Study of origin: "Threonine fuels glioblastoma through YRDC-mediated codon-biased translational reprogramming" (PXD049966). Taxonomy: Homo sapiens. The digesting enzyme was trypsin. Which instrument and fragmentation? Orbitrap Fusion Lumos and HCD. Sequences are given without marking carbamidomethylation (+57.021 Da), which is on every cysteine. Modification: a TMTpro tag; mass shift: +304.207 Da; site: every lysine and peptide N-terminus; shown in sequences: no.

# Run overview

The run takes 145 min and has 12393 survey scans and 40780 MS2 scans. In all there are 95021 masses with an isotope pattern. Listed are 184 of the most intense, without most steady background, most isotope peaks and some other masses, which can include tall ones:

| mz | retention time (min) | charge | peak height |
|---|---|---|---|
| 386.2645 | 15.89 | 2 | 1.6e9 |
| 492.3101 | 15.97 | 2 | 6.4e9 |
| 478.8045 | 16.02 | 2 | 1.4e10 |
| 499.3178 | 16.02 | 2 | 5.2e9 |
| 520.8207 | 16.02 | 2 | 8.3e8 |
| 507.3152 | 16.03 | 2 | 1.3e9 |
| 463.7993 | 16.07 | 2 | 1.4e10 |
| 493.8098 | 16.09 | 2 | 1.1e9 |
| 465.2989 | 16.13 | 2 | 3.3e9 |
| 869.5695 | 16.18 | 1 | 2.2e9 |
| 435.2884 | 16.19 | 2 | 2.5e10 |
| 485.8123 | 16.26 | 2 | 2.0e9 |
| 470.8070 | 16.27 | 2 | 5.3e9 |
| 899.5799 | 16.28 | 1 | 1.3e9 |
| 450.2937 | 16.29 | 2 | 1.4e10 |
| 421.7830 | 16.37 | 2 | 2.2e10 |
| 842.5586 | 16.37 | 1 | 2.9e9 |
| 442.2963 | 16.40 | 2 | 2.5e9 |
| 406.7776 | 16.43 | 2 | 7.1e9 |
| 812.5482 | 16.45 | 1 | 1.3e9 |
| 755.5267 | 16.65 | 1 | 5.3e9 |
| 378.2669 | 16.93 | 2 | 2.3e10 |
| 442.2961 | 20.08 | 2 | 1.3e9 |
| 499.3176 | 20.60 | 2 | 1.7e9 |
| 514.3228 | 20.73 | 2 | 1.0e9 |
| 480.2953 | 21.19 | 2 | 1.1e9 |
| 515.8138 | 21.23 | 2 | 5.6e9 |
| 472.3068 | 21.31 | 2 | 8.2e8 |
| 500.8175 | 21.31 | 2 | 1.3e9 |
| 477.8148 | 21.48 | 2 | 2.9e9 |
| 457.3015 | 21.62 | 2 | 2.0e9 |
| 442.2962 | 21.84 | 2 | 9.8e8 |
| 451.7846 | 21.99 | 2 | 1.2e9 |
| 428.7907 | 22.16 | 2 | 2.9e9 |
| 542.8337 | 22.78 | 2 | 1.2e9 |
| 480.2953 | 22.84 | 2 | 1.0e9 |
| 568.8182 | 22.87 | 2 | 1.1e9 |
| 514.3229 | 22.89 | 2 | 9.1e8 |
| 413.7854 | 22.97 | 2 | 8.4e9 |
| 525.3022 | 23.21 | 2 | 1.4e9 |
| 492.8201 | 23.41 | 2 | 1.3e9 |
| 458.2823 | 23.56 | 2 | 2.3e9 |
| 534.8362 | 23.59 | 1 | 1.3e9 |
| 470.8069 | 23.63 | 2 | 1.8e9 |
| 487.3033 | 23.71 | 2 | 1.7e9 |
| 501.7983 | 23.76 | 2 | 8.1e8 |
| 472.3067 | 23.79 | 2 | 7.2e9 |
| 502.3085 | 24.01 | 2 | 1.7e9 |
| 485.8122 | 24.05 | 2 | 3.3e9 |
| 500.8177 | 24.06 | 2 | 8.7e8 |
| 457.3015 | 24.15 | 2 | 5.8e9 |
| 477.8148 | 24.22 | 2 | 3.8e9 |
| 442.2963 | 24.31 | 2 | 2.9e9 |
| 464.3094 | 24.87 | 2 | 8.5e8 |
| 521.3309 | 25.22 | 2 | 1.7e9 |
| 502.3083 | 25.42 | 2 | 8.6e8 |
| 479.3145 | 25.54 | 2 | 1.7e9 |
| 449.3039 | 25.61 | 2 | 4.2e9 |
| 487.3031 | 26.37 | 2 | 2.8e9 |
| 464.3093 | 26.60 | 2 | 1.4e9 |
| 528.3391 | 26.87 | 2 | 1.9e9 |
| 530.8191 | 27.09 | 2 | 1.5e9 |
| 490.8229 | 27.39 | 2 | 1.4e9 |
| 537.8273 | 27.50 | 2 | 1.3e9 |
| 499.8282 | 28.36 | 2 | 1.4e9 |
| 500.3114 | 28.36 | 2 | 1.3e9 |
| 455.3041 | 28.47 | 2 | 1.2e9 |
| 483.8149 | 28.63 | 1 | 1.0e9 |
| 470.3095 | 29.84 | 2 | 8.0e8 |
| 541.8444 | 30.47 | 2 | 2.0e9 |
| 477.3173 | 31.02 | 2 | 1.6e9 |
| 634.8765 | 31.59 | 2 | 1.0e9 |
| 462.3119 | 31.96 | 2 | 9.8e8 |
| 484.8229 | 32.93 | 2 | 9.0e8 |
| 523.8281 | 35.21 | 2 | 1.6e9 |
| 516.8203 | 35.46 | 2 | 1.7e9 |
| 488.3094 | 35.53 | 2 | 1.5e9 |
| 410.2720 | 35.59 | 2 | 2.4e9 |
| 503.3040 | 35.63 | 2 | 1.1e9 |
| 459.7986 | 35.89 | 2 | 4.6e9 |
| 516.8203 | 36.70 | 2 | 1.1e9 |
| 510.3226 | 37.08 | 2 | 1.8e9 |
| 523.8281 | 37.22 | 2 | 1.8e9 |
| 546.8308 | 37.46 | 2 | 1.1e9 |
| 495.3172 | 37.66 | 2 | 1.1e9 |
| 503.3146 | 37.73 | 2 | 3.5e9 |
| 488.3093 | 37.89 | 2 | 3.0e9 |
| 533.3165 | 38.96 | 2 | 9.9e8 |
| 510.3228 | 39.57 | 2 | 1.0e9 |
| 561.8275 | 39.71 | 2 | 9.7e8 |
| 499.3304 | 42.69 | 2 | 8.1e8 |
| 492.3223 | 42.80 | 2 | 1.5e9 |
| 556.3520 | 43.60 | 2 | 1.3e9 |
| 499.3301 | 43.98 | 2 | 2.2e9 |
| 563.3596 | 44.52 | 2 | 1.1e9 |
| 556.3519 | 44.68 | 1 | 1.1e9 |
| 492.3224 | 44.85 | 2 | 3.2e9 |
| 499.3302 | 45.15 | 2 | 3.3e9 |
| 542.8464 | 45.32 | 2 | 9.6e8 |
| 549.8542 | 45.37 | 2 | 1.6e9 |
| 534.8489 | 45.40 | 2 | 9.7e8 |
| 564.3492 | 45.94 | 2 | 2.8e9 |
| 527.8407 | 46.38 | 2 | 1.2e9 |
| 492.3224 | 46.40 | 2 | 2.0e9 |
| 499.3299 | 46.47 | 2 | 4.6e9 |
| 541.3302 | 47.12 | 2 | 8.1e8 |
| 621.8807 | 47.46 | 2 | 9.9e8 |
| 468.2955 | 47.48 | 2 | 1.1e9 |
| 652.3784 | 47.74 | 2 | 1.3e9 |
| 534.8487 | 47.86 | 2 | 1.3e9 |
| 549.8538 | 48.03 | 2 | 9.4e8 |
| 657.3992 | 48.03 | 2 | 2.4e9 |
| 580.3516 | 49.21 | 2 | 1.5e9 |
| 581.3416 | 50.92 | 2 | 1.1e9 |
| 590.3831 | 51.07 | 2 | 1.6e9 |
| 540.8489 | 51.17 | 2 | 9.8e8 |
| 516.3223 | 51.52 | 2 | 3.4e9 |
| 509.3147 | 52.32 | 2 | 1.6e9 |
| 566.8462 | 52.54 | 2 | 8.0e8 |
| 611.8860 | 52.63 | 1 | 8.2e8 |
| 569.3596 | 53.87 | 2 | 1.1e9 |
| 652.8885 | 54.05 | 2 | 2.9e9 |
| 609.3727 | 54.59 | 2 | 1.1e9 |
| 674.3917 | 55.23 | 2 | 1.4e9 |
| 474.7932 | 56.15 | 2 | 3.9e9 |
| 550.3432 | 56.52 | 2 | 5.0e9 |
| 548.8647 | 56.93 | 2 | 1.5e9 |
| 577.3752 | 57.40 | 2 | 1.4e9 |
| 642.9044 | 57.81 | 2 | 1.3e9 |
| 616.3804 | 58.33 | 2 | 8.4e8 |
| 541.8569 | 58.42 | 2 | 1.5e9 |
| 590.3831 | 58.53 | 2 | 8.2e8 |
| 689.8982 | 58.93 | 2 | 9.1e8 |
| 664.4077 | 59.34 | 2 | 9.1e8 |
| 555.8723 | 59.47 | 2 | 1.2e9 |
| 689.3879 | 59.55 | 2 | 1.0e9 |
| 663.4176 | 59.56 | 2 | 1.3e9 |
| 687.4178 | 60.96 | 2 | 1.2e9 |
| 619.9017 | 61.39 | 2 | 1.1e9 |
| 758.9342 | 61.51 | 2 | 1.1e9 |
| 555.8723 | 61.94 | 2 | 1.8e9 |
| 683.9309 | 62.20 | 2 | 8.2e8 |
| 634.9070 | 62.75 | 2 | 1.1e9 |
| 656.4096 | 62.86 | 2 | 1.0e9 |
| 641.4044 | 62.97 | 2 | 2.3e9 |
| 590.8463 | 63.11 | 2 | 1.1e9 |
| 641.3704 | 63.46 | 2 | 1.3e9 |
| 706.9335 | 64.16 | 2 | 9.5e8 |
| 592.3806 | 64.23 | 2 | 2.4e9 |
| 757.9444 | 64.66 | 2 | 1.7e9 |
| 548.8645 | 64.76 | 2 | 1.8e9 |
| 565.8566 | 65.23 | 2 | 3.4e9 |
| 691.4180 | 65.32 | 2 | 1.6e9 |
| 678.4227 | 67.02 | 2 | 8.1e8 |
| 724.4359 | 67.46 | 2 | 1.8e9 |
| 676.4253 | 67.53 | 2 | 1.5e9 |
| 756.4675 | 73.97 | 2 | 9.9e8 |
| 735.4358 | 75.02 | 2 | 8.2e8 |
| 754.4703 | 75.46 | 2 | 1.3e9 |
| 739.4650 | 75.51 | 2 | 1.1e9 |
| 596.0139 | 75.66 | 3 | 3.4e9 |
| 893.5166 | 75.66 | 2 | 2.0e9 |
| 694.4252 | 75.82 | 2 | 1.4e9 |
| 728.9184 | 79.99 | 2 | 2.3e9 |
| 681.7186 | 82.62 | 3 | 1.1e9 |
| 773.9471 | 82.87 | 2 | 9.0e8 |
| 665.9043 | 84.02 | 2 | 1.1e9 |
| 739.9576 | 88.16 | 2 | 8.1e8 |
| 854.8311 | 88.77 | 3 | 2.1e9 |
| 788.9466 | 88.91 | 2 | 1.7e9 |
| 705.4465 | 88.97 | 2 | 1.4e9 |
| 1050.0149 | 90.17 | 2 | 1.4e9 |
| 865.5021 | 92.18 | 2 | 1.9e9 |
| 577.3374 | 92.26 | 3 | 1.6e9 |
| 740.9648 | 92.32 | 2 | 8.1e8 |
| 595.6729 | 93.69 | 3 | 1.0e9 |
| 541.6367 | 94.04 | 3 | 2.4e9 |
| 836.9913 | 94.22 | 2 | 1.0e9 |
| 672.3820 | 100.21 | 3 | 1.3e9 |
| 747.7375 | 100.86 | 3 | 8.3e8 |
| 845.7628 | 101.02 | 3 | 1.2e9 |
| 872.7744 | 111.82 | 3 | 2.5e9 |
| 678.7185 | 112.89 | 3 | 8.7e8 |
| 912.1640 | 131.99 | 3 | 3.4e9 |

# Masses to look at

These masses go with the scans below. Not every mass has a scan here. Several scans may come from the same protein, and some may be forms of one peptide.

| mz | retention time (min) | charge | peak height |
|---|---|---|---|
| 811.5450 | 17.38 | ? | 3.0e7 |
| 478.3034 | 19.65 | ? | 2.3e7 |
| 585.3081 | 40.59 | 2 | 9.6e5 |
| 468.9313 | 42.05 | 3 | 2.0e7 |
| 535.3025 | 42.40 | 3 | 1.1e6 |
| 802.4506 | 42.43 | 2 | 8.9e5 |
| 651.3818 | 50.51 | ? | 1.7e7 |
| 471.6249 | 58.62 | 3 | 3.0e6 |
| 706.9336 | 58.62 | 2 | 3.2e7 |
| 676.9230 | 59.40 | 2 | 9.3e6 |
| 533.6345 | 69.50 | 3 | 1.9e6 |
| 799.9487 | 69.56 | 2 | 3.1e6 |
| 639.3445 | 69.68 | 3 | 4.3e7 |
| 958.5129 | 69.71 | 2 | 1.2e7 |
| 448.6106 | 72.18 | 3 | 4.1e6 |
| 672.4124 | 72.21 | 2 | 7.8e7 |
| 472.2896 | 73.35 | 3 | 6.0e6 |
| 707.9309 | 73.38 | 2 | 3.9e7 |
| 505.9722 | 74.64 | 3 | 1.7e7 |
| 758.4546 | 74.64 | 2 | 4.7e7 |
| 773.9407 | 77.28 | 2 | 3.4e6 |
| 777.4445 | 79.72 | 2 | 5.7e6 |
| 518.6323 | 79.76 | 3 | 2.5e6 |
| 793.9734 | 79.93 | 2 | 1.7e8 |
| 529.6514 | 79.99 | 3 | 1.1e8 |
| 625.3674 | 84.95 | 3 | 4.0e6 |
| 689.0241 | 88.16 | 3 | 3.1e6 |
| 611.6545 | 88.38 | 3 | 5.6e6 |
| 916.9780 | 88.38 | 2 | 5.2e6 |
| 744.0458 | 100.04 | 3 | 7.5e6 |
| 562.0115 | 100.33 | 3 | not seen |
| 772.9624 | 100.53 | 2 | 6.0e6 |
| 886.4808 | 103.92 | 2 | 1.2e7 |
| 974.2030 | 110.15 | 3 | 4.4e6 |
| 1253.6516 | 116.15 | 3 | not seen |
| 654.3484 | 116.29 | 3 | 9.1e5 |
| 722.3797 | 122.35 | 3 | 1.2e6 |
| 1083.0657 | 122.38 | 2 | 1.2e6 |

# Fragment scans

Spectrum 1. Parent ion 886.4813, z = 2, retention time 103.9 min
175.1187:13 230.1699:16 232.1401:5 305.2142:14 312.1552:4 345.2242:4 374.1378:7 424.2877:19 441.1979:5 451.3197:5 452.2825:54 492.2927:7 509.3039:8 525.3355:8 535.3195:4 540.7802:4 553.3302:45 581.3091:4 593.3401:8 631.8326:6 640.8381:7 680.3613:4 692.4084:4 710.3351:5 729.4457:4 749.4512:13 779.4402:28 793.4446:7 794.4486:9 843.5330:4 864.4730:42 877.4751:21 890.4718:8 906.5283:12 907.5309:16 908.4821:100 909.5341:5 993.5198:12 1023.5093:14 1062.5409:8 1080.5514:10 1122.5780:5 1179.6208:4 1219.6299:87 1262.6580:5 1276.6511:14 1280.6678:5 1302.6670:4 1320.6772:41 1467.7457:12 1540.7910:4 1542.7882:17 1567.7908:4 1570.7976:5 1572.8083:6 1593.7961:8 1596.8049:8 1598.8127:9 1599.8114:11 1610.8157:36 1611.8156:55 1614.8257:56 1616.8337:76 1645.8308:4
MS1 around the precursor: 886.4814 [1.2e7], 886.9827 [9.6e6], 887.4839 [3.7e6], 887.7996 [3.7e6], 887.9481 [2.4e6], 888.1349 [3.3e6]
Ranked matches:
  FTPVDESVTFIGR (prob. 99%)
Marked peaks:
y1: 175.1187
y2: 232.1401
whole tag: 305.2142
internal-PVD: 312.1552
y3: 345.2242
a1: 424.2877
internal-PVDE: 441.1979
b1: 452.2825
y4: 492.2927
a2: 525.3355
b2-H2O: 535.3195
b2: 553.3302
y5: 593.3401
y6: 692.4084
b4: 749.4512
y7: 779.4402
b5: 864.4730
precursor-H2O++: 877.4751
y8-H2O: 890.4718
y8: 908.4821
b6: 993.5198
y9: 1023.5093
b7-H2O: 1062.5409
b7: 1080.5514
y10: 1122.5780
b8: 1179.6208
y11: 1219.6299
b9-H2O: 1262.6580
b9: 1280.6678
y12-H2O: 1302.6670
y12: 1320.6772

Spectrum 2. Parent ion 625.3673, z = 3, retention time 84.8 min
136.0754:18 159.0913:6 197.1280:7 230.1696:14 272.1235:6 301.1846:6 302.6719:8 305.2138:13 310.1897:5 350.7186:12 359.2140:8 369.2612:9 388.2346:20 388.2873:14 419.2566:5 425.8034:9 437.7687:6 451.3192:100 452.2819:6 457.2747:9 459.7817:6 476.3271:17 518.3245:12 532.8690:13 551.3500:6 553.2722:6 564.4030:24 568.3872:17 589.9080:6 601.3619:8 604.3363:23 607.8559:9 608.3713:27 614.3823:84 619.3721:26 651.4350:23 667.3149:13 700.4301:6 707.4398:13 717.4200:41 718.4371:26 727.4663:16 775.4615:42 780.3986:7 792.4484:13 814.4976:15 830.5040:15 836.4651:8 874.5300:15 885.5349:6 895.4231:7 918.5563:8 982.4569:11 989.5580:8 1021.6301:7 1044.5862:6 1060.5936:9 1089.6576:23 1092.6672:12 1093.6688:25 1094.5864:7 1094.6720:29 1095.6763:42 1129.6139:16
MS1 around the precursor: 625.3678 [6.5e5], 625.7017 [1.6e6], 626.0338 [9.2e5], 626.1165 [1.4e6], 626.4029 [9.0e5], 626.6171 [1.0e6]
Ranked matches:
  QNGIITEYSIK (prob. 98%)
Marked peaks:
Y immonium: 136.0754
whole tag: 305.2138
y1: 451.3192
y2: 564.4030
b3: 604.3363
y3: 651.4350
b4: 717.4200
y4: 814.4976
b5: 830.5040
y6: 1044.5862
b7: 1060.5936

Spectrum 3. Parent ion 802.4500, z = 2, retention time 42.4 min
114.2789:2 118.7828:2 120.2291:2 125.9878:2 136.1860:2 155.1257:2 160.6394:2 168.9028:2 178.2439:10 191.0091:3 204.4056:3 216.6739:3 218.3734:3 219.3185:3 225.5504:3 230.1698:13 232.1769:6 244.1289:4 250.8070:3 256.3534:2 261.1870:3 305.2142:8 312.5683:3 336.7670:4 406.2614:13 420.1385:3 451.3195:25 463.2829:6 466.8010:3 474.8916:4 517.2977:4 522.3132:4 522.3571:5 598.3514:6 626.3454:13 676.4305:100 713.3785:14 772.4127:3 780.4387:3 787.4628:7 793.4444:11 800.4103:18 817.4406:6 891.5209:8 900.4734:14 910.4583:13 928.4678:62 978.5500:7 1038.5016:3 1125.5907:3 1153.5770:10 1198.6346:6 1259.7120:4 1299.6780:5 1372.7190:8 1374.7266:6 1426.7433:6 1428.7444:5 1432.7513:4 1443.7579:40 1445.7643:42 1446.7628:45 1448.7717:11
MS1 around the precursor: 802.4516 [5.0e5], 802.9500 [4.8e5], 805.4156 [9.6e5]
Ranked matches:
  TGYSSQPGAK (prob. 99%)
Marked peaks:
whole tag: 305.2142
b1: 406.2614
y1: 451.3195
b2: 463.2829
y2: 522.3571
a3: 598.3514
b3: 626.3454
y4: 676.4305
b4: 713.3785
a5: 772.4127
y5-NH3: 787.4628
precursor-H2O++: 793.4444
b5: 800.4103
y6: 891.5209
a6: 900.4734
b6-H2O: 910.4583
b6: 928.4678
y7: 978.5500
a9: 1125.5907
b9: 1153.5770
y9: 1198.6346

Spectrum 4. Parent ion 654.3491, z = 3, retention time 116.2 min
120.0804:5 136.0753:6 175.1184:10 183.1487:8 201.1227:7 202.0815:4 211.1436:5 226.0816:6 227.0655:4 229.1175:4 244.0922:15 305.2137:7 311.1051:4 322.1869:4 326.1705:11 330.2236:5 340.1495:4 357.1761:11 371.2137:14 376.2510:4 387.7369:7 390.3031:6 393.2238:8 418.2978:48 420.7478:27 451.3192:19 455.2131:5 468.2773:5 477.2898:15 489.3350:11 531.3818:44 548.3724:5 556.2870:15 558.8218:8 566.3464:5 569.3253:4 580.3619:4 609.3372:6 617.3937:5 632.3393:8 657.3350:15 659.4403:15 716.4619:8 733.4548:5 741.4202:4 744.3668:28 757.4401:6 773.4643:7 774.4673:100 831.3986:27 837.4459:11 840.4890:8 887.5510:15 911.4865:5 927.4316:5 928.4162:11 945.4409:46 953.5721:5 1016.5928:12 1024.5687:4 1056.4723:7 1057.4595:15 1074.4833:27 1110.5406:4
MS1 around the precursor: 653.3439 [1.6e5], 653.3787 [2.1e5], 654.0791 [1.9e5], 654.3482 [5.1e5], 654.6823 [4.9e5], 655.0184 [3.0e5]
Ranked matches:
  IIQDLENSSTYAFR (prob. 99%)
Marked peaks:
F immonium: 120.0804
Y immonium: 136.0753
y1: 175.1184
internal-DL-CO: 201.1227
internal-NS: 202.0815
internal-DL: 229.1175
internal-QD: 244.0922
whole tag: 305.2137
y2: 322.1869
internal-IQD: 357.1761
a1: 390.3031
y3: 393.2238
b1: 418.2978
b2: 531.3818
y4: 556.2870
y5: 657.3350
b3: 659.4403
y6: 744.3668
b4-NH3: 757.4401
b4: 774.4673
y7: 831.3986
b5: 887.5510
y8-H2O: 927.4316
y8-NH3: 928.4162
y8: 945.4409
b6: 1016.5928
y9-H2O: 1056.4723
y9-NH3: 1057.4595
y9: 1074.4833

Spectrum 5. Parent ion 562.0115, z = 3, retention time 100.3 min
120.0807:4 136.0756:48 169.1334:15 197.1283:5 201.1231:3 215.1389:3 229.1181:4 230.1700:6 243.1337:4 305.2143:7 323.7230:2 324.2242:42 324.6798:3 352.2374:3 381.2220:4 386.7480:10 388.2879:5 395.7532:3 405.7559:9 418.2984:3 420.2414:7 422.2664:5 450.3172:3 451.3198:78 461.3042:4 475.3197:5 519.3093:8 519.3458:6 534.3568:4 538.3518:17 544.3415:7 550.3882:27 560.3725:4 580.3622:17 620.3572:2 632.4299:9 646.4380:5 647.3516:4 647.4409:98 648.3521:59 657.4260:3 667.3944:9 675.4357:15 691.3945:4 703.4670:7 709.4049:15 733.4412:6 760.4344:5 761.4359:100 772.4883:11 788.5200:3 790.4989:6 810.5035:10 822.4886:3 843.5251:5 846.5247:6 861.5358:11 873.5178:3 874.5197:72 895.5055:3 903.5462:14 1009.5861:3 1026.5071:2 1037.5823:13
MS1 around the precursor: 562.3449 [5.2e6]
Ranked matches:
  DVELLYPVK (prob. 99%)
Marked peaks:
Y immonium: 136.0756
internal-PV-CO: 169.1334
internal-PV: 197.1283
internal-VE-CO: 201.1231
internal-EL-CO: 215.1389
internal-VE: 229.1181
internal-EL: 243.1337
whole tag: 305.2143
y3++: 324.2242
y4++: 405.7559
b1: 420.2414
y8+++: 422.2664
y1: 451.3198
b2: 519.3093
y2: 550.3882
a3: 620.3572
y3: 647.4409
b3: 648.3521
a4: 733.4412
b4: 761.4359
y4: 810.5035
a5: 846.5247
b5: 874.5197
a6: 1009.5861
b6: 1037.5823

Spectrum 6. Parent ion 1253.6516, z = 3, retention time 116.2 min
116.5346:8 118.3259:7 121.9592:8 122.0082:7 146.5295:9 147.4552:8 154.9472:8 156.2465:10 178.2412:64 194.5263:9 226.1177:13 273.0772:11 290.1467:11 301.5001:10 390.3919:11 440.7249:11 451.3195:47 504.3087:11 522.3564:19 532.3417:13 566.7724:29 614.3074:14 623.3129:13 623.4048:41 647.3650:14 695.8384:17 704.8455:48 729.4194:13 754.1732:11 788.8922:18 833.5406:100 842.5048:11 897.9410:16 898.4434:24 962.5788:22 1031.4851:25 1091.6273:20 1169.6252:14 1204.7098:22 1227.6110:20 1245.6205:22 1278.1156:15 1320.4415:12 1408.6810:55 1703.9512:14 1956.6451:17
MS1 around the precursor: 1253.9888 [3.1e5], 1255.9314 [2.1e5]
Ranked matches:
  QVDCSHTLYPAFALM[Oxidation]GSGGIQLEEPITAK selected as M+1 (prob. 98%)
Marked peaks:
y1: 451.3195
y2: 522.3564
b2: 532.3417
b7++: 566.7724
b8-H2O++: 614.3074
b8++: 623.3129
y3: 623.4048
b3: 647.3650
b9-H2O++: 695.8384
b9++: 704.8455
b11++: 788.8922
y5: 833.5406
b13++: 897.9410
b13++ isotope: 898.4434
y6: 962.5788
b6: 1031.4851
y7: 1091.6273
y8: 1204.7098
b8-H2O: 1227.6110
b8: 1245.6205
b9: 1408.6810
y14: 1703.9512

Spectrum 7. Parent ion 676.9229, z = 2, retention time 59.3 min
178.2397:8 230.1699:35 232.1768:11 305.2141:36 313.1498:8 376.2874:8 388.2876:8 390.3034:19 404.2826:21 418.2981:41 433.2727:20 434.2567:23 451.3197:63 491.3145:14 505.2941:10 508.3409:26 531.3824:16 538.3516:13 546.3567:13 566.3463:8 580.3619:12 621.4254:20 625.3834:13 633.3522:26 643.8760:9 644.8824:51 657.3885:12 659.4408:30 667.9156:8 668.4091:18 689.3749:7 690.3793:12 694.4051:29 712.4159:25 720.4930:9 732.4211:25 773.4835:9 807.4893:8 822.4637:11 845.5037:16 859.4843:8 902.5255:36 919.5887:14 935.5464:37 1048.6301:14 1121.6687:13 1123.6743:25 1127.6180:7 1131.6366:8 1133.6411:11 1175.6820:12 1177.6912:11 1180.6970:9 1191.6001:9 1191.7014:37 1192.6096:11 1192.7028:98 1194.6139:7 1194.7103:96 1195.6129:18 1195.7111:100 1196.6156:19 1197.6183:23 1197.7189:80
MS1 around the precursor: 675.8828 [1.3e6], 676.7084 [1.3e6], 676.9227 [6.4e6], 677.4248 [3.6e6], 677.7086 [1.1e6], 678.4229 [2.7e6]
Ranked matches:
  EAQVLGK (prob. 99%)
Marked peaks:
whole tag: 305.2141
b1: 434.2567
y1: 451.3197
y2-NH3: 491.3145
b2: 505.2941
y2: 508.3409
y3: 621.4254
b3: 633.3522
precursor-H2O++: 667.9156
precursor-NH3++: 668.4091
y4: 720.4930
b4: 732.4211
b5: 845.5037
b6: 902.5255
y6: 919.5887

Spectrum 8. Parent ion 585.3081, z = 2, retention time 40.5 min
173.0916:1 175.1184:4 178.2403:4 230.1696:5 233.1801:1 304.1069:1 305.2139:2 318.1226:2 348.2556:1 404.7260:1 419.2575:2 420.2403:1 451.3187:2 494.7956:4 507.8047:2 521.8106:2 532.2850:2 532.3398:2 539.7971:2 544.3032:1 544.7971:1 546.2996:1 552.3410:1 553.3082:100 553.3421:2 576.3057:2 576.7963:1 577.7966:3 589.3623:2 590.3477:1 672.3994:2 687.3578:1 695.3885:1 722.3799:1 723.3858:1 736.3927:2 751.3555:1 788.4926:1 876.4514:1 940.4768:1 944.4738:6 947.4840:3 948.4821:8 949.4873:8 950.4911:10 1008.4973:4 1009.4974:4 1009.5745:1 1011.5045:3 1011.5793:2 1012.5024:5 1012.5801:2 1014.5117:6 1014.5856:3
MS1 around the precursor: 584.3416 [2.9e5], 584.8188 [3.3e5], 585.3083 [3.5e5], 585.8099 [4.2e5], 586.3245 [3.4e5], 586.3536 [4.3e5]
Ranked matches:
  NLGM[Oxidation]VCR (prob. 90%)
Marked peaks:
y1: 175.1184
whole tag: 305.2139
y2-NH3: 318.1226
b1: 419.2575
b2: 532.3398
precursor-CH4SO++: 553.3082
precursor-H2O++: 576.3057
precursor-NH3++: 576.7963
b3: 589.3623
b4-CH4SO: 672.3994
y6-CH4SO: 687.3578
b4: 736.3927
y6: 751.3555

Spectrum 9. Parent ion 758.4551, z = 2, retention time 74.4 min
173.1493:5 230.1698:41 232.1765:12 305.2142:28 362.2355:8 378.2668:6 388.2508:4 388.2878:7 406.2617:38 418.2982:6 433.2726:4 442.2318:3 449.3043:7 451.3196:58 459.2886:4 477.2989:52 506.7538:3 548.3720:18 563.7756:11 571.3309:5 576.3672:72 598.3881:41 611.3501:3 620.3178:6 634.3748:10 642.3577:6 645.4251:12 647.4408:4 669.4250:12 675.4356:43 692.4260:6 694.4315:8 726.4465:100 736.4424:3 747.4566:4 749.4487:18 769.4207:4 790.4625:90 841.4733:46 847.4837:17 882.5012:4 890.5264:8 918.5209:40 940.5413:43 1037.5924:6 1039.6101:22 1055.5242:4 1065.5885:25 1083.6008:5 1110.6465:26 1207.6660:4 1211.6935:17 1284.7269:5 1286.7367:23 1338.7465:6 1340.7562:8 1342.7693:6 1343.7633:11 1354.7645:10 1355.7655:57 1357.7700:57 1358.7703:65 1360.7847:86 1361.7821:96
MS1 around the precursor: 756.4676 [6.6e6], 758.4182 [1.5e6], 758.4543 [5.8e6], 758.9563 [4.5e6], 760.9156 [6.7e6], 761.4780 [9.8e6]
Ranked matches:
  TAVVDGAFK (prob. 99%)
Marked peaks:
whole tag: 305.2142
a1: 378.2668
b1: 406.2617
a2: 449.3043
y1: 451.3196
b2-H2O: 459.2886
b2: 477.2989
a3: 548.3720
b3: 576.3672
y2: 598.3881
a4: 647.4408
y3: 669.4250
b4: 675.4356
y4: 726.4465
precursor-H2O++: 749.4487
b5: 790.4625
y5: 841.4733
b6: 847.4837
a7: 890.5264
b7: 918.5209
y6: 940.5413
a8: 1037.5924
y7: 1039.6101
b8: 1065.5885
y8: 1110.6465

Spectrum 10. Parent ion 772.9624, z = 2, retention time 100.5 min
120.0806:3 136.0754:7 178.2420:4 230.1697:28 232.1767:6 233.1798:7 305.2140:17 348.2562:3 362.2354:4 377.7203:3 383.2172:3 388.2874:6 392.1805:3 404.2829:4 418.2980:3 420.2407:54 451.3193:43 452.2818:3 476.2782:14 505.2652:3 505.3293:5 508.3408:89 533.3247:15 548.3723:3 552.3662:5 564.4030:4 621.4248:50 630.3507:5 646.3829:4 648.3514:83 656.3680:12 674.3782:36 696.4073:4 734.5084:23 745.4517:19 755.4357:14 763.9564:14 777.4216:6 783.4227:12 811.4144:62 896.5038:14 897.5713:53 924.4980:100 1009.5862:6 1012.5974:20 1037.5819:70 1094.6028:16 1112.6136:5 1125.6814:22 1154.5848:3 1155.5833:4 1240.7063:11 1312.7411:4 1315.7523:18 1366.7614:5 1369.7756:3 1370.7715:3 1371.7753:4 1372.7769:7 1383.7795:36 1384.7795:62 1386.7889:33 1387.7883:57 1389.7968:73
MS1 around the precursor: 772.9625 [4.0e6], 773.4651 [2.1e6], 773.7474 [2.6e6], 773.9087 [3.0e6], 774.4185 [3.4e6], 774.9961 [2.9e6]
Ranked matches:
  DIDYLIGK (prob. 99%)
Marked peaks:
Y immonium: 136.0754
whole tag: 305.2140
internal-IDY: 392.1805
b1: 420.2407
y1: 451.3193
internal-IDYL: 505.2652
a2: 505.3293
y2: 508.3408
b2: 533.3247
y3: 621.4248
b3: 648.3514
y4: 734.5084
precursor-H2O++: 763.9564
a4: 783.4227
b4: 811.4144
a5: 896.5038
y5: 897.5713
b5: 924.4980
a6: 1009.5862
y6: 1012.5974
b6: 1037.5819
b7: 1094.6028
y7: 1125.6814

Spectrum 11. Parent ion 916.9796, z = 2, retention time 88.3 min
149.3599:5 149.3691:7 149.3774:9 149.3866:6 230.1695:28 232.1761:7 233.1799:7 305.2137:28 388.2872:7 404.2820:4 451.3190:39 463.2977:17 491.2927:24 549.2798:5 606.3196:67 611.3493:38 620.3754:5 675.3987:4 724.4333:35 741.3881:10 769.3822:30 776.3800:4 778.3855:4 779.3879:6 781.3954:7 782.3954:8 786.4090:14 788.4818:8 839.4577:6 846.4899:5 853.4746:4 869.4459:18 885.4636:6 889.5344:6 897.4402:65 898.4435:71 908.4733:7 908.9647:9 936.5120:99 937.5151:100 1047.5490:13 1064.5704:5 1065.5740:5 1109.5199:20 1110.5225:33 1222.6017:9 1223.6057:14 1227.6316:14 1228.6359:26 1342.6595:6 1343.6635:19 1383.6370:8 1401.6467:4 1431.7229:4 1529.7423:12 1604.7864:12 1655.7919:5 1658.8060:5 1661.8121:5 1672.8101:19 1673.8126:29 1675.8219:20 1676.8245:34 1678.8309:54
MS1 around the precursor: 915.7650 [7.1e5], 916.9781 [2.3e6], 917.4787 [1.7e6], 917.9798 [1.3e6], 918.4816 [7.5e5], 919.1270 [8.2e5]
Ranked matches:
  WDYQPDICK (prob. 99%)
Marked peaks:
whole tag: 305.2137
y1: 451.3190
a1: 463.2977
b1: 491.2927
b2: 606.3196
y2: 611.3493
y3: 724.4333
a3: 741.3881
b3: 769.3822
y4: 839.4577
a4: 869.4459
b4: 897.4402
b4 isotope: 898.4435
y5: 936.5120
y5 isotope: 937.5151
y6-NH3: 1047.5490
y6: 1064.5704
y6 isotope: 1065.5740
b6: 1109.5199
b7: 1222.6017
y7: 1227.6316
y8: 1342.6595

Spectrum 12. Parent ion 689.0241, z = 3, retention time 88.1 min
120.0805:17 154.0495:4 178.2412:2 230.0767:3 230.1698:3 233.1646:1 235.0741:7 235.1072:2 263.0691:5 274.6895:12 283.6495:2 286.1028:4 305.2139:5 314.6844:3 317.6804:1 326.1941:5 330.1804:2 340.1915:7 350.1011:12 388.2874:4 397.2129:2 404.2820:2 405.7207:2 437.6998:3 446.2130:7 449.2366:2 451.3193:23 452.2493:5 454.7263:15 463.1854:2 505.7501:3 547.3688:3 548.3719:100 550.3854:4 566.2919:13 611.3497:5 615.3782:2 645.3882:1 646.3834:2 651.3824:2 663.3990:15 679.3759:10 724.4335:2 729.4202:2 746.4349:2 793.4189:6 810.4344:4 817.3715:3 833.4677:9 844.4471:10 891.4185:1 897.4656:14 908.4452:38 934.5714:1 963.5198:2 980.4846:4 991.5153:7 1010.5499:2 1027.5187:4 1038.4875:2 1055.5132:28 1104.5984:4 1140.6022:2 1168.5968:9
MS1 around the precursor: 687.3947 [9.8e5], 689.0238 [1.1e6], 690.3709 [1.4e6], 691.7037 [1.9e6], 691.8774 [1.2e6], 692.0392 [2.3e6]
Ranked matches:
  M[Oxidation]NLNDFISM[Oxidation]DPK (prob. 99%)
Marked peaks:
F immonium: 120.0805
internal-ND: 230.0767
internal-SM[Oxidation]: 235.0741
internal-M[Oxidation]D: 263.0691
y2++: 274.6895
whole tag: 305.2139
internal-SM[Oxidation]D: 350.1011
y4++: 405.7207
y5++: 449.2366
y1: 451.3193
b1: 452.2493
internal-ISM[Oxidation]D: 463.1854
y2: 548.3719
b2: 566.2919
b3-CH4SO: 615.3782
y3-H2O: 645.3882
a3: 651.3824
y3: 663.3990
b3: 679.3759
b4-CH4SO: 729.4202
y4-CH4SO: 746.4349
b4: 793.4189
y4: 810.4344
y5-CH4SO: 833.4677
b5-CH4SO: 844.4471
b5-NH3: 891.4185
y5: 897.4656
b5: 908.4452
b6-CH4SO: 991.5153
y6: 1010.5499
a6: 1027.5187
b6-NH3: 1038.4875
b6: 1055.5132
b7-CH4SO: 1104.5984
a7: 1140.6022
b7: 1168.5968

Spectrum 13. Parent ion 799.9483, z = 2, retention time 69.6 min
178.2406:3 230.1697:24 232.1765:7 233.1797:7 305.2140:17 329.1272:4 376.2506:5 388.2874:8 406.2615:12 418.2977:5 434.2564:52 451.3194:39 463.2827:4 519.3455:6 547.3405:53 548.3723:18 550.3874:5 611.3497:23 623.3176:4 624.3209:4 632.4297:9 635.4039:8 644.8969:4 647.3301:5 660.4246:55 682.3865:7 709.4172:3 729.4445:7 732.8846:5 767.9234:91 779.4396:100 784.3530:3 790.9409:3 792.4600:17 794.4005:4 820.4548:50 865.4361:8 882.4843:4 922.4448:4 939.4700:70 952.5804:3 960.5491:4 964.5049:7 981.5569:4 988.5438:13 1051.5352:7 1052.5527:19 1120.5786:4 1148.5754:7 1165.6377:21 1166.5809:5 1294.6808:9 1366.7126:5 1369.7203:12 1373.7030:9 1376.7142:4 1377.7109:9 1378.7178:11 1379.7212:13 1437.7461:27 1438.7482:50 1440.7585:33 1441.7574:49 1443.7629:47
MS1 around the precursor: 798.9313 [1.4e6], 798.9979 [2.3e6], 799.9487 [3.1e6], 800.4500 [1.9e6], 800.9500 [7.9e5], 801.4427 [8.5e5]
Ranked matches:
  ELICPACK (prob. 99%)
Marked peaks:
whole tag: 305.2140
internal-CPA: 329.1272
a1: 406.2615
b1: 434.2564
y1: 451.3194
a2: 519.3455
b2: 547.3405
y2: 611.3497
a3: 632.4297
b3: 660.4246
y3: 682.3865
y4: 779.4396
precursor-H2O++: 790.9409
a4: 792.4600
b4: 820.4548
y5-NH3: 922.4448
y5: 939.4700
a6: 960.5491
b6: 988.5438
y6: 1052.5527
a7: 1120.5786
b7: 1148.5754
y7: 1165.6377

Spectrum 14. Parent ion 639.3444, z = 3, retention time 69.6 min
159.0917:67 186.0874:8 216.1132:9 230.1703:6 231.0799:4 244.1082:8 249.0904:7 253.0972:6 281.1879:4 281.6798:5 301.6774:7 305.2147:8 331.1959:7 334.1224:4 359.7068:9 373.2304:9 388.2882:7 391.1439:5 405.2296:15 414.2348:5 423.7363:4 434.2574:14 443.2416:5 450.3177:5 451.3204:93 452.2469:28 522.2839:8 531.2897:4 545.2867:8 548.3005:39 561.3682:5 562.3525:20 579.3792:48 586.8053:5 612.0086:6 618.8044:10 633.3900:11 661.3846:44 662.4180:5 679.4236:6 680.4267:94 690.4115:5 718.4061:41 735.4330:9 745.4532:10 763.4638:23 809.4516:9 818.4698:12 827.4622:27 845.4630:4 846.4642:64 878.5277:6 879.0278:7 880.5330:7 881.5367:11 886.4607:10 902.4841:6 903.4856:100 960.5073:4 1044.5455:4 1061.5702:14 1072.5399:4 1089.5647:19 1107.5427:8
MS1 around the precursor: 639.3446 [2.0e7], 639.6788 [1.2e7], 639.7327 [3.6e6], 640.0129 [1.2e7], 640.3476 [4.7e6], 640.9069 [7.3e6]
Ranked matches:
  ENLGQGWM[Oxidation]TQK (prob. 99%)
Marked peaks:
W immonium: 159.0917
internal-GQ: 186.0874
internal-GW-CO: 216.1132
internal-M[Oxidation]T-H2O: 231.0799
internal-GW: 244.1082
internal-M[Oxidation]T: 249.0904
y2-NH3++: 281.6798
whole tag: 305.2147
internal-WM[Oxidation]: 334.1224
internal-GWM[Oxidation]: 391.1439
y4-H2O++: 405.2296
y4++: 414.2348
b1: 434.2574
y1: 451.3204
b2: 548.3005
y2-H2O: 561.3682
y2-NH3: 562.3525
y2: 579.3792
a3: 633.3900
b3: 661.3846
y3-H2O: 662.4180
y3: 680.4267
a4: 690.4115
b4: 718.4061
y4-CH4SO: 763.4638
y4-H2O: 809.4516
a5: 818.4698
y4: 827.4622
b5: 846.4642
b6-NH3: 886.4607
b6: 903.4856
a7: 1061.5702
b7-NH3: 1072.5399
b7: 1089.5647

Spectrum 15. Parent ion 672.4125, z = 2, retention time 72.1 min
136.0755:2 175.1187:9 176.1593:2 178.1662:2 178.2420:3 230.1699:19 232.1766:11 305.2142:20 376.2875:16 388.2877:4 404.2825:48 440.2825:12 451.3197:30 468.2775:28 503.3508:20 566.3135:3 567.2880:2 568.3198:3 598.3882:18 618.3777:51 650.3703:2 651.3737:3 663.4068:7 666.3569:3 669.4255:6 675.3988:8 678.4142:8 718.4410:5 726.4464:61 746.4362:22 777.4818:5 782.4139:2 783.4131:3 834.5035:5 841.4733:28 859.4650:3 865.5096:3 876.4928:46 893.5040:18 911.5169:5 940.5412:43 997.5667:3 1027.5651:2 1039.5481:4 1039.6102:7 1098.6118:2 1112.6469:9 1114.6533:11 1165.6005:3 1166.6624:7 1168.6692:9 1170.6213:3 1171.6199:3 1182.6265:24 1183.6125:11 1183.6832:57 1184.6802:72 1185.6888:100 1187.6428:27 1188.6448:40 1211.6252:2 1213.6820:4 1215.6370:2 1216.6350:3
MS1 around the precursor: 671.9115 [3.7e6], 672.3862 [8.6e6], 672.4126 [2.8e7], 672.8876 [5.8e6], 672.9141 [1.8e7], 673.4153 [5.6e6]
Compared with scan 9, the neutral mass is about 172.09 Da lighter. Recurring here: scan 9's y1, y2, y3, y4, y5 and y6. Shifted by that mass: scan 9's b3 to 404.2825 (b1 here), b4 to 503.3508 (b2 here), b5 to 618.3777 (b3 here), b6 to 675.3988 (b4 here), b7 to 746.4362 (b5 here).
Ranked matches:
  VVDGAFK (prob. 99%)
Marked peaks:
whole tag: 305.2142
a1: 376.2875
b1: 404.2825
y1: 451.3197
b2: 503.3508
y2: 598.3882
b3: 618.3777
precursor-H2O++: 663.4068
y3: 669.4255
b4: 675.3988
a5: 718.4410
y4: 726.4464
b5: 746.4362
y5: 841.4733
a6: 865.5096
b6: 893.5040
y6: 940.5412

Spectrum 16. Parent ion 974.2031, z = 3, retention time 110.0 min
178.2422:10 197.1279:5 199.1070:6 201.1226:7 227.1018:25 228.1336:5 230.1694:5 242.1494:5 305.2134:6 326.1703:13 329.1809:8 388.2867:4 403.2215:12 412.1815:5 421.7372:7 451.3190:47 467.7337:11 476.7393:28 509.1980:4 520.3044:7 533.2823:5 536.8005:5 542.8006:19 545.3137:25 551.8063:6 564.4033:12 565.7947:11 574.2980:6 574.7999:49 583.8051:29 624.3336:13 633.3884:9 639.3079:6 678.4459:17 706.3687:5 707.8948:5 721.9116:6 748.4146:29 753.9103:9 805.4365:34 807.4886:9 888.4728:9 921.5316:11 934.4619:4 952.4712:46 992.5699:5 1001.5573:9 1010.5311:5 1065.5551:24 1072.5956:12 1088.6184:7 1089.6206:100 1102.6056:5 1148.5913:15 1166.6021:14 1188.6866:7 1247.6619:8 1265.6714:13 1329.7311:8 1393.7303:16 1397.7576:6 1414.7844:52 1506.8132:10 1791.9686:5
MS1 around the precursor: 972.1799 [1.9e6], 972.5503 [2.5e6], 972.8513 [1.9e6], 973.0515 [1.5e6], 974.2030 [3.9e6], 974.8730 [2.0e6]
Ranked matches:
  TNLDGM[Oxidation]ITVQLPEVPANENIK (prob. 99%)
Marked peaks:
internal-VP: 197.1279
internal-PE-CO: 199.1070
internal-TV: 201.1226
internal-PE: 227.1018
internal-NL: 228.1336
internal-QL: 242.1494
whole tag: 305.2134
internal-PEV: 326.1703
internal-TVQ: 329.1809
internal-PANE: 412.1815
y1: 451.3190
b2: 520.3044
y7-NH3++: 536.8005
y7++: 545.3137
y2: 564.4033
b3: 633.3884
internal-PANENI: 639.3079
y3: 678.4459
y10++: 707.8948
b4: 748.4146
b5: 805.4365
y4: 807.4886
b6-CH4SO: 888.4728
y5: 921.5316
b6-H2O: 934.4619
b6: 952.4712
y6: 992.5699
b7-CH4SO: 1001.5573
b7: 1065.5551
y7-NH3: 1072.5956
y7: 1089.6206
b8-CH4SO: 1102.6056
b8-H2O: 1148.5913
b8: 1166.6021
y8: 1188.6866
b9-H2O: 1247.6619
b9: 1265.6714
b10-CH4SO: 1329.7311
b10: 1393.7303
y10-NH3: 1397.7576
y10: 1414.7844
b11: 1506.8132

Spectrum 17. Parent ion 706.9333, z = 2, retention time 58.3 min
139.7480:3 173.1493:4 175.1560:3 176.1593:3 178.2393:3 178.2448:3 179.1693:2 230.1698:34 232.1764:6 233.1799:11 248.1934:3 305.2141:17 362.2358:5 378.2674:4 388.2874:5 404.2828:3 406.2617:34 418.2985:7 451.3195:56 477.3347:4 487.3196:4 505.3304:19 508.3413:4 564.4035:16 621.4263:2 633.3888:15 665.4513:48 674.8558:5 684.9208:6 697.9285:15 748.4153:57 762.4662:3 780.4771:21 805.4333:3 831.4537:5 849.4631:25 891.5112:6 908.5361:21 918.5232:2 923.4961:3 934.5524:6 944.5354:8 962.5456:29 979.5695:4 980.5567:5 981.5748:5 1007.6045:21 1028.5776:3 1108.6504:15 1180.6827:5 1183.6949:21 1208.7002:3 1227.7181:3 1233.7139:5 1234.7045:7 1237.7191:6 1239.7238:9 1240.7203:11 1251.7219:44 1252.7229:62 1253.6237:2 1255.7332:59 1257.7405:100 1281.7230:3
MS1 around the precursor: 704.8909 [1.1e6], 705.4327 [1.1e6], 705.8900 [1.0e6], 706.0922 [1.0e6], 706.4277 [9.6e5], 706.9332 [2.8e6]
Ranked matches:
  TVQDTLK (prob. 99%)
Marked peaks:
whole tag: 305.2141
a1: 378.2674
b1: 406.2617
y1: 451.3195
a2: 477.3347
b2-H2O: 487.3196
b2: 505.3304
y2: 564.4035
b3: 633.3888
y3: 665.4513
precursor-H2O++: 697.9285
b4: 748.4153
y4-H2O: 762.4662
y4: 780.4771
b5-H2O: 831.4537
b5: 849.4631
y5-NH3: 891.5112
y5: 908.5361
a6: 934.5524
b6-H2O: 944.5354
b6: 962.5456
y6: 1007.6045

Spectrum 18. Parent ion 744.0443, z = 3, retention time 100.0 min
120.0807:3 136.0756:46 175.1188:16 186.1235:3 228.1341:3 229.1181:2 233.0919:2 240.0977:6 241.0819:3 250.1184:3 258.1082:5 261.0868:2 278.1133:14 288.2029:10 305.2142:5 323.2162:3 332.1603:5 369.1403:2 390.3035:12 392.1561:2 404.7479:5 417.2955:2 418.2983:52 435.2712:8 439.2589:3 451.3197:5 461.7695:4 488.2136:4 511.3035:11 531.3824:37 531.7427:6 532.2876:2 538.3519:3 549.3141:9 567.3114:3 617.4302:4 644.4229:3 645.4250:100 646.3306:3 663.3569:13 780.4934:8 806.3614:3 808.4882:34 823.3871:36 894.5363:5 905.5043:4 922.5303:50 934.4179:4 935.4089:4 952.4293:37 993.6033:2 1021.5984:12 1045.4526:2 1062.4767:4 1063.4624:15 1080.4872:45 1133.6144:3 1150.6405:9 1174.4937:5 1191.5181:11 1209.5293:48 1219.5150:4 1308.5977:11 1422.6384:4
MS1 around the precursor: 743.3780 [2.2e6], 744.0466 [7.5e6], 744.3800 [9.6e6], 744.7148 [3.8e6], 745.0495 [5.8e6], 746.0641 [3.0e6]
Ranked matches:
  IINYNVEQECNNFLR (prob. 99%)
Marked peaks:
F immonium: 120.0807
Y immonium: 136.0756
y1: 175.1188
internal-IN: 228.1341
internal-VE: 229.1181
internal-EQ-H2O: 240.0977
internal-NY-CO: 250.1184
internal-EQ: 258.1082
internal-NY: 278.1133
y2: 288.2029
whole tag: 305.2142
a1: 390.3035
internal-NYN: 392.1561
b1: 418.2983
y3: 435.2712
b2: 531.3824
y8-H2O++: 531.7427
y4-NH3: 532.2876
y4: 549.3141
a3: 617.4302
b3: 645.4250
y5-NH3: 646.3306
y5: 663.3569
a4: 780.4934
y6-NH3: 806.3614
b4: 808.4882
y6: 823.3871
a5: 894.5363
b5-NH3: 905.5043
b5: 922.5303
y7-H2O: 934.4179
y7-NH3: 935.4089
y7: 952.4293
a6: 993.6033
b6: 1021.5984
y8-H2O: 1062.4767
y8-NH3: 1063.4624
y8: 1080.4872
b7-NH3: 1133.6144
b7: 1150.6405
y9-H2O: 1191.5181
y9: 1209.5293
y10: 1308.5977
y11: 1422.6384

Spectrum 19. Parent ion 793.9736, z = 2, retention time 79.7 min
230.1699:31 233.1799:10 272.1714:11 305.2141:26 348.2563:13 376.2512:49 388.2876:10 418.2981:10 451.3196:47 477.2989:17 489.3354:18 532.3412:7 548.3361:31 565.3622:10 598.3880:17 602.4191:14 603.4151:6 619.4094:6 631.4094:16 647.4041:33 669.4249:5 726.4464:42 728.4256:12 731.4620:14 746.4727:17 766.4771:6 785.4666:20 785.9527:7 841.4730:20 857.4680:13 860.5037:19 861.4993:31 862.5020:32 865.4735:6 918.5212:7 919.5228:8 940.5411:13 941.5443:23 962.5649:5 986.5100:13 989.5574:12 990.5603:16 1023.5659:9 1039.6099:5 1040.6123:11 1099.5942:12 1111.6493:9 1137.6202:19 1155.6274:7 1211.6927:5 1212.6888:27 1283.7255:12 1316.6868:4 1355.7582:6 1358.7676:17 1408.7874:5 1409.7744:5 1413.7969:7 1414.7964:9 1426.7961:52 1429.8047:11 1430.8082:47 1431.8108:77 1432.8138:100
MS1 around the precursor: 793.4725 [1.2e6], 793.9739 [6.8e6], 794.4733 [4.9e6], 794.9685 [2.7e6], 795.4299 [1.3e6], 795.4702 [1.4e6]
Against scan 9, the neutral mass is about 71.04 Da heavier. The peaks in common include that scan's y1, y2, y3, y4, y5, y6 and y7. Shifted by that mass: scan 9's b1 to 477.2989 (b2 here), b2 to 548.3361 (b3 here), b3 to 647.4041 (b4 here), b4 to 746.4727 (b5 here), b5 to 861.4993 (b6 here).
Ranked matches:
  ATAVVDGAFK (prob. 99%)
Marked peaks:
whole tag: 305.2141
a1: 348.2563
b1: 376.2512
y1: 451.3196
b2: 477.2989
b3: 548.3361
y2: 598.3880
a4: 619.4094
b4: 647.4041
y3: 669.4249
y4: 726.4464
b5: 746.4727
precursor-NH3++: 785.4666
y5: 841.4730
b6: 861.4993
b6 isotope: 862.5020
b7: 918.5212
b7 isotope: 919.5228
y6: 940.5411
b8: 989.5574
y7: 1039.6099
y9: 1211.6927
Another precursor seems to contribute: ALLEEYNK (2+), giving b2 489.3354, y2 565.3622, b3 602.4191, y3 728.4256, b4 731.4620, y4 857.4680, b5 860.5037, y5 986.5100, b6 1023.5659, y6 1099.5942

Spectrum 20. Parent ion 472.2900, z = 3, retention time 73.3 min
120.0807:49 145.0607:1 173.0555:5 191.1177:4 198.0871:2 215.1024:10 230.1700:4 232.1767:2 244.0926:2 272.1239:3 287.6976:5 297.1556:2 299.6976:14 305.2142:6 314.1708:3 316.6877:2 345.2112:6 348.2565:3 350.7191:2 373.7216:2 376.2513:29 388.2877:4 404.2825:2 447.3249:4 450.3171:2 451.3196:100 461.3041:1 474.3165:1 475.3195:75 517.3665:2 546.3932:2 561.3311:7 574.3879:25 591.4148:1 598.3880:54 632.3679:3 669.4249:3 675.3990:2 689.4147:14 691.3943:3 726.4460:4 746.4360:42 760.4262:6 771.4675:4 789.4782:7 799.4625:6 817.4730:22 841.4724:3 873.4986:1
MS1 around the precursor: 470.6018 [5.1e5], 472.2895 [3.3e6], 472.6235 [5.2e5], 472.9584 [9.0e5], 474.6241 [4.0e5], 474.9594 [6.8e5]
Against scan 15, this peptide measures about 71.04 Da heavier. Recurring here: that scan's y1, y2, y3, y4 and y5. Shifted by that mass: that scan's b1 to 475.3195 (b2 here), b2 to 574.3879 (b3 here), b3 to 689.4147 (b4 here), b4 to 746.4360 (b5 here), b5 to 817.4730 (b6 here).
Ranked matches:
  AVVDGAFK (prob. 99%)
Marked peaks:
F immonium: 120.0807
internal-DG-CO: 145.0607
internal-DG: 173.0555
internal-VD: 215.1024
internal-DGA: 244.0926
internal-VDG: 272.1239
y2++: 299.6976
whole tag: 305.2142
internal-VVD: 314.1708
a1: 348.2565
b1: 376.2513
a2: 447.3249
y1: 451.3196
b2: 475.3195
a3: 546.3932
b3: 574.3879
y2: 598.3880
y3: 669.4249
b4: 689.4147
y4: 726.4460
b5: 746.4360
a6: 789.4782
b6-H2O: 799.4625
b6: 817.4730
y5: 841.4724

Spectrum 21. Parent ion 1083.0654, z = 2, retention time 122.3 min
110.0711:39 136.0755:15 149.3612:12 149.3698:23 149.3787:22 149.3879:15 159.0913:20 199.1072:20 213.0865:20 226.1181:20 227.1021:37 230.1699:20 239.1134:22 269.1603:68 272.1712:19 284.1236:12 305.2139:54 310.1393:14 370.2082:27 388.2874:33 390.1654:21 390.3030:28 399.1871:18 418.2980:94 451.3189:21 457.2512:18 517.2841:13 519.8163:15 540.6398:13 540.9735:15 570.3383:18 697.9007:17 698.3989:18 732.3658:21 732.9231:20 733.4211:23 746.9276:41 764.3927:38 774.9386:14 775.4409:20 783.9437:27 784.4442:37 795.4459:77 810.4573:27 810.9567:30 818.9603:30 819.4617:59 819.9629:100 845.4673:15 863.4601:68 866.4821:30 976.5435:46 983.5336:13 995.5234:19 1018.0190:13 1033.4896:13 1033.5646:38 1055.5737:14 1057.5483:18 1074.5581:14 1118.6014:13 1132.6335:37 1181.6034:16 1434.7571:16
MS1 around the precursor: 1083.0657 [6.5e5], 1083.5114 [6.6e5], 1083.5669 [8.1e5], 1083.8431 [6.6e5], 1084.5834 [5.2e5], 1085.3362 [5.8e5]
Ranked matches:
  LGCEVLGVSVDSQFTHL (prob. 99%)
Marked peaks:
H immonium: 110.0711
y2: 269.1603
whole tag: 305.2139
y3: 370.2082
a1: 390.3030
b1: 418.2980
y6: 732.3658
b4: 764.3927
b5: 863.4601
b6: 976.5435
y9: 1033.4896
b7: 1033.5646
precursor-NH3++: 1074.5581
b8: 1132.6335

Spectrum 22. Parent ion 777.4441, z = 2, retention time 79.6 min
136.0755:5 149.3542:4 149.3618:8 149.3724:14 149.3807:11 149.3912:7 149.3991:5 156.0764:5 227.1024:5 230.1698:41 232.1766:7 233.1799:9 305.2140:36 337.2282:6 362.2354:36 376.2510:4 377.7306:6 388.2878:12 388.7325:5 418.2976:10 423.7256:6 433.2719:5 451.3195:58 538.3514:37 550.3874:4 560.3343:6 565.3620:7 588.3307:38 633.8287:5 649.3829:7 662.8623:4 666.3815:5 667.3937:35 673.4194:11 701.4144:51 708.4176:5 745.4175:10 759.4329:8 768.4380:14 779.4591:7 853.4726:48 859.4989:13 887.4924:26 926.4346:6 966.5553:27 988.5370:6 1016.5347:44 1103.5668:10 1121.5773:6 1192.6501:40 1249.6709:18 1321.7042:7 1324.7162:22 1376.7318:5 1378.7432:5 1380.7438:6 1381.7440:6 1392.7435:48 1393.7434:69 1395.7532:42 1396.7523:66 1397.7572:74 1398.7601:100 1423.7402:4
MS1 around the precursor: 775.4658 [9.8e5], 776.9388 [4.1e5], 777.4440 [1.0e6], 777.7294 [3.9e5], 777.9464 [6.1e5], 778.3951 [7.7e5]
Ranked matches:
  GPELWESK (prob. 99%)
Marked peaks:
whole tag: 305.2140
b1: 362.2354
y1: 451.3195
y2: 538.3514
a3: 560.3343
b3: 588.3307
y3-H2O: 649.3829
y3: 667.3937
a4: 673.4194
b4: 701.4144
precursor-H2O++: 768.4380
y4: 853.4726
a5: 859.4989
b5: 887.4924
y5: 966.5553
a6: 988.5370
b6: 1016.5347
b7: 1103.5668
y7: 1192.6501

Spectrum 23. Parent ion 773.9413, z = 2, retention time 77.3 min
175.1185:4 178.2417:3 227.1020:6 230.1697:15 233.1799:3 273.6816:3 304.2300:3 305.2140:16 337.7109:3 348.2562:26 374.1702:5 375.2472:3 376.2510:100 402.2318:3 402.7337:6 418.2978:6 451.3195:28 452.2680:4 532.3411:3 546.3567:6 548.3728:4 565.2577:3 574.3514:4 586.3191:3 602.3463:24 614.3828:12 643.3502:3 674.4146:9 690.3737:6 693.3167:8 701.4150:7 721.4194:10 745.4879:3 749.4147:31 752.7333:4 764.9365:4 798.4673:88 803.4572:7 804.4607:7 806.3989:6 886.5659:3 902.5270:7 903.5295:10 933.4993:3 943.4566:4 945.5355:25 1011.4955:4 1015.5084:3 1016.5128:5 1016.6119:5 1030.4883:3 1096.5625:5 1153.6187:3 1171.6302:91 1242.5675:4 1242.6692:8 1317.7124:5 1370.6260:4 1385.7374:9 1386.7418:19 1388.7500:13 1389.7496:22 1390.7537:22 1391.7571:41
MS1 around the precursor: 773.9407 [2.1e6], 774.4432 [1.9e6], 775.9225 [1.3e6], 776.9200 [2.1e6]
Ranked matches:
  APEFPSYK (prob. 99%)
Marked peaks:
internal-PE: 227.1020
whole tag: 305.2140
a1: 348.2562
internal-PEF: 374.1702
b1: 376.2510
y1: 451.3195
a3: 574.3514
y7++: 586.3191
b3: 602.3463
y2: 614.3828
y3: 701.4150
a4: 721.4194
b4: 749.4147
precursor-H2O++: 764.9365
y4: 798.4673
b6: 933.4993
y5: 945.5355
b7: 1096.5625
y7-H2O: 1153.6187
y7: 1171.6302

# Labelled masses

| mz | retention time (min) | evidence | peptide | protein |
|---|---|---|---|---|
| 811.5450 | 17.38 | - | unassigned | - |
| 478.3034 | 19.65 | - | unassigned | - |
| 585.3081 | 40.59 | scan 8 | NLGM[Oxidation]VCR | WASHC5 |
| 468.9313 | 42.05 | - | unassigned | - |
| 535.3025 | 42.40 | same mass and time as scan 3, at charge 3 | TGYSSQPGAK | WASHC5 |
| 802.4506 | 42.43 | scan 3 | TGYSSQPGAK | WASHC5 |
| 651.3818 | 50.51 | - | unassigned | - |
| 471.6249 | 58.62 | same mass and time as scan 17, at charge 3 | TVQDTLK | WASHC5 |
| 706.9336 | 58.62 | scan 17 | TVQDTLK | WASHC5 |
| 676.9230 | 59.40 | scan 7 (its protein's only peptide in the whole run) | EAQVLGK | RTKN (rests on one peptide) |
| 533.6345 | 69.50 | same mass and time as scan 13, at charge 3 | ELICPACK | TRIM36 |
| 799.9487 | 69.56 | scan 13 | ELICPACK | TRIM36 |
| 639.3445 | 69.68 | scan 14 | ENLGQGWM[Oxidation]TQK | EPHX1 |
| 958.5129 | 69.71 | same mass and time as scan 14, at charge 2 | ENLGQGWM[Oxidation]TQK | EPHX1 |
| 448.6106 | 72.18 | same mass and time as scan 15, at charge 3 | VVDGAFK | PRDX2 |
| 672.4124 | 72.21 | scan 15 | VVDGAFK | PRDX2 |
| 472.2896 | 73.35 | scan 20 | AVVDGAFK | PRDX2 |
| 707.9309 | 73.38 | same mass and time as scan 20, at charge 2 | AVVDGAFK | PRDX2 |
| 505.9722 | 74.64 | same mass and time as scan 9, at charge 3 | TAVVDGAFK | PRDX2 |
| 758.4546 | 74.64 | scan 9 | TAVVDGAFK | PRDX2 |
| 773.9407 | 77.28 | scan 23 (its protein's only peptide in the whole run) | APEFPSYK | USP48 (rests on one peptide) |
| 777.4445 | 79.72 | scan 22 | GPELWESK | WASHC5 |
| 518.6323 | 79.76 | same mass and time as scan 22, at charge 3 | GPELWESK | WASHC5 |
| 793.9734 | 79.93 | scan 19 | ATAVVDGAFK | PRDX2 |
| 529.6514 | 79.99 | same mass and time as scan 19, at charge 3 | ATAVVDGAFK | PRDX2 |
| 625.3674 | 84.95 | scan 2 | QNGIITEYSIK | PTPRD |
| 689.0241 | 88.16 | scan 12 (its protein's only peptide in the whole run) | M[Oxidation]NLNDFISM[Oxidation]DPK | NTAQ1 (rests on one peptide) |
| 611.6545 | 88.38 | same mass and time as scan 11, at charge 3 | WDYQPDICK | RNF113A (or a close relative) |
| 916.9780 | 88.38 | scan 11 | WDYQPDICK | RNF113A (or a close relative) |
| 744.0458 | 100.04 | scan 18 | IINYNVEQECNNFLR | WASHC5 |
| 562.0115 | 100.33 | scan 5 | DVELLYPVK | EPHX1 |
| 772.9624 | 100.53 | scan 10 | DIDYLIGK | TRIM36 |
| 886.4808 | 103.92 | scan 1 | FTPVDESVTFIGR | WASHC5 |
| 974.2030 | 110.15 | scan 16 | TNLDGM[Oxidation]ITVQLPEVPANENIK | PTPRD |
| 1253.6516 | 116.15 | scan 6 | QVDCSHTLYPAFALM[Oxidation]GSGGIQLEEPITAK selected as M+1 | TRIM36 |
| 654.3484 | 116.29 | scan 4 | IIQDLENSSTYAFR | TRIM36 |
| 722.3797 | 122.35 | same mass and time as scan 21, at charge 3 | LGCEVLGVSVDSQFTHL | PRDX2 |
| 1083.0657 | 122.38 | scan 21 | LGCEVLGVSVDSQFTHL | PRDX2 |

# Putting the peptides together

- Scans 1, 3, 8, 17, 18 and 22: 6 peptides of WASH complex subunit 5 (WASHC5, Q12768). These scans cover residues 63-70, 193-202, 777-791, 811-823, 904-910 and 1059-1065 of its 1159 residues.
- Scans 2 and 16: 2 peptides of Receptor-type tyrosine-protein phosphatase delta (PTPRD, P23468). These scans cover residues 638-648 and 1118-1138 of its 1912 residues.
- Scans 4, 6, 10 and 13: 4 peptides of E3 ubiquitin-protein ligase TRIM36 (TRIM36, Q9NQ86). These scans cover residues 30-37, 263-270, 474-487 and 692-720 of its 728 residues.
- Scans 5 and 14: 2 peptides of Epoxide hydrolase 1 (EPHX1, P07099). These scans cover residues 278-286 and 376-386 of its 455 residues.
- Scans 9, 15, 19, 20 and 21: 5 peptides of Peroxiredoxin-2 (PRDX2, P32119). These scans cover residues 17-26 and 68-84 of its 198 residues.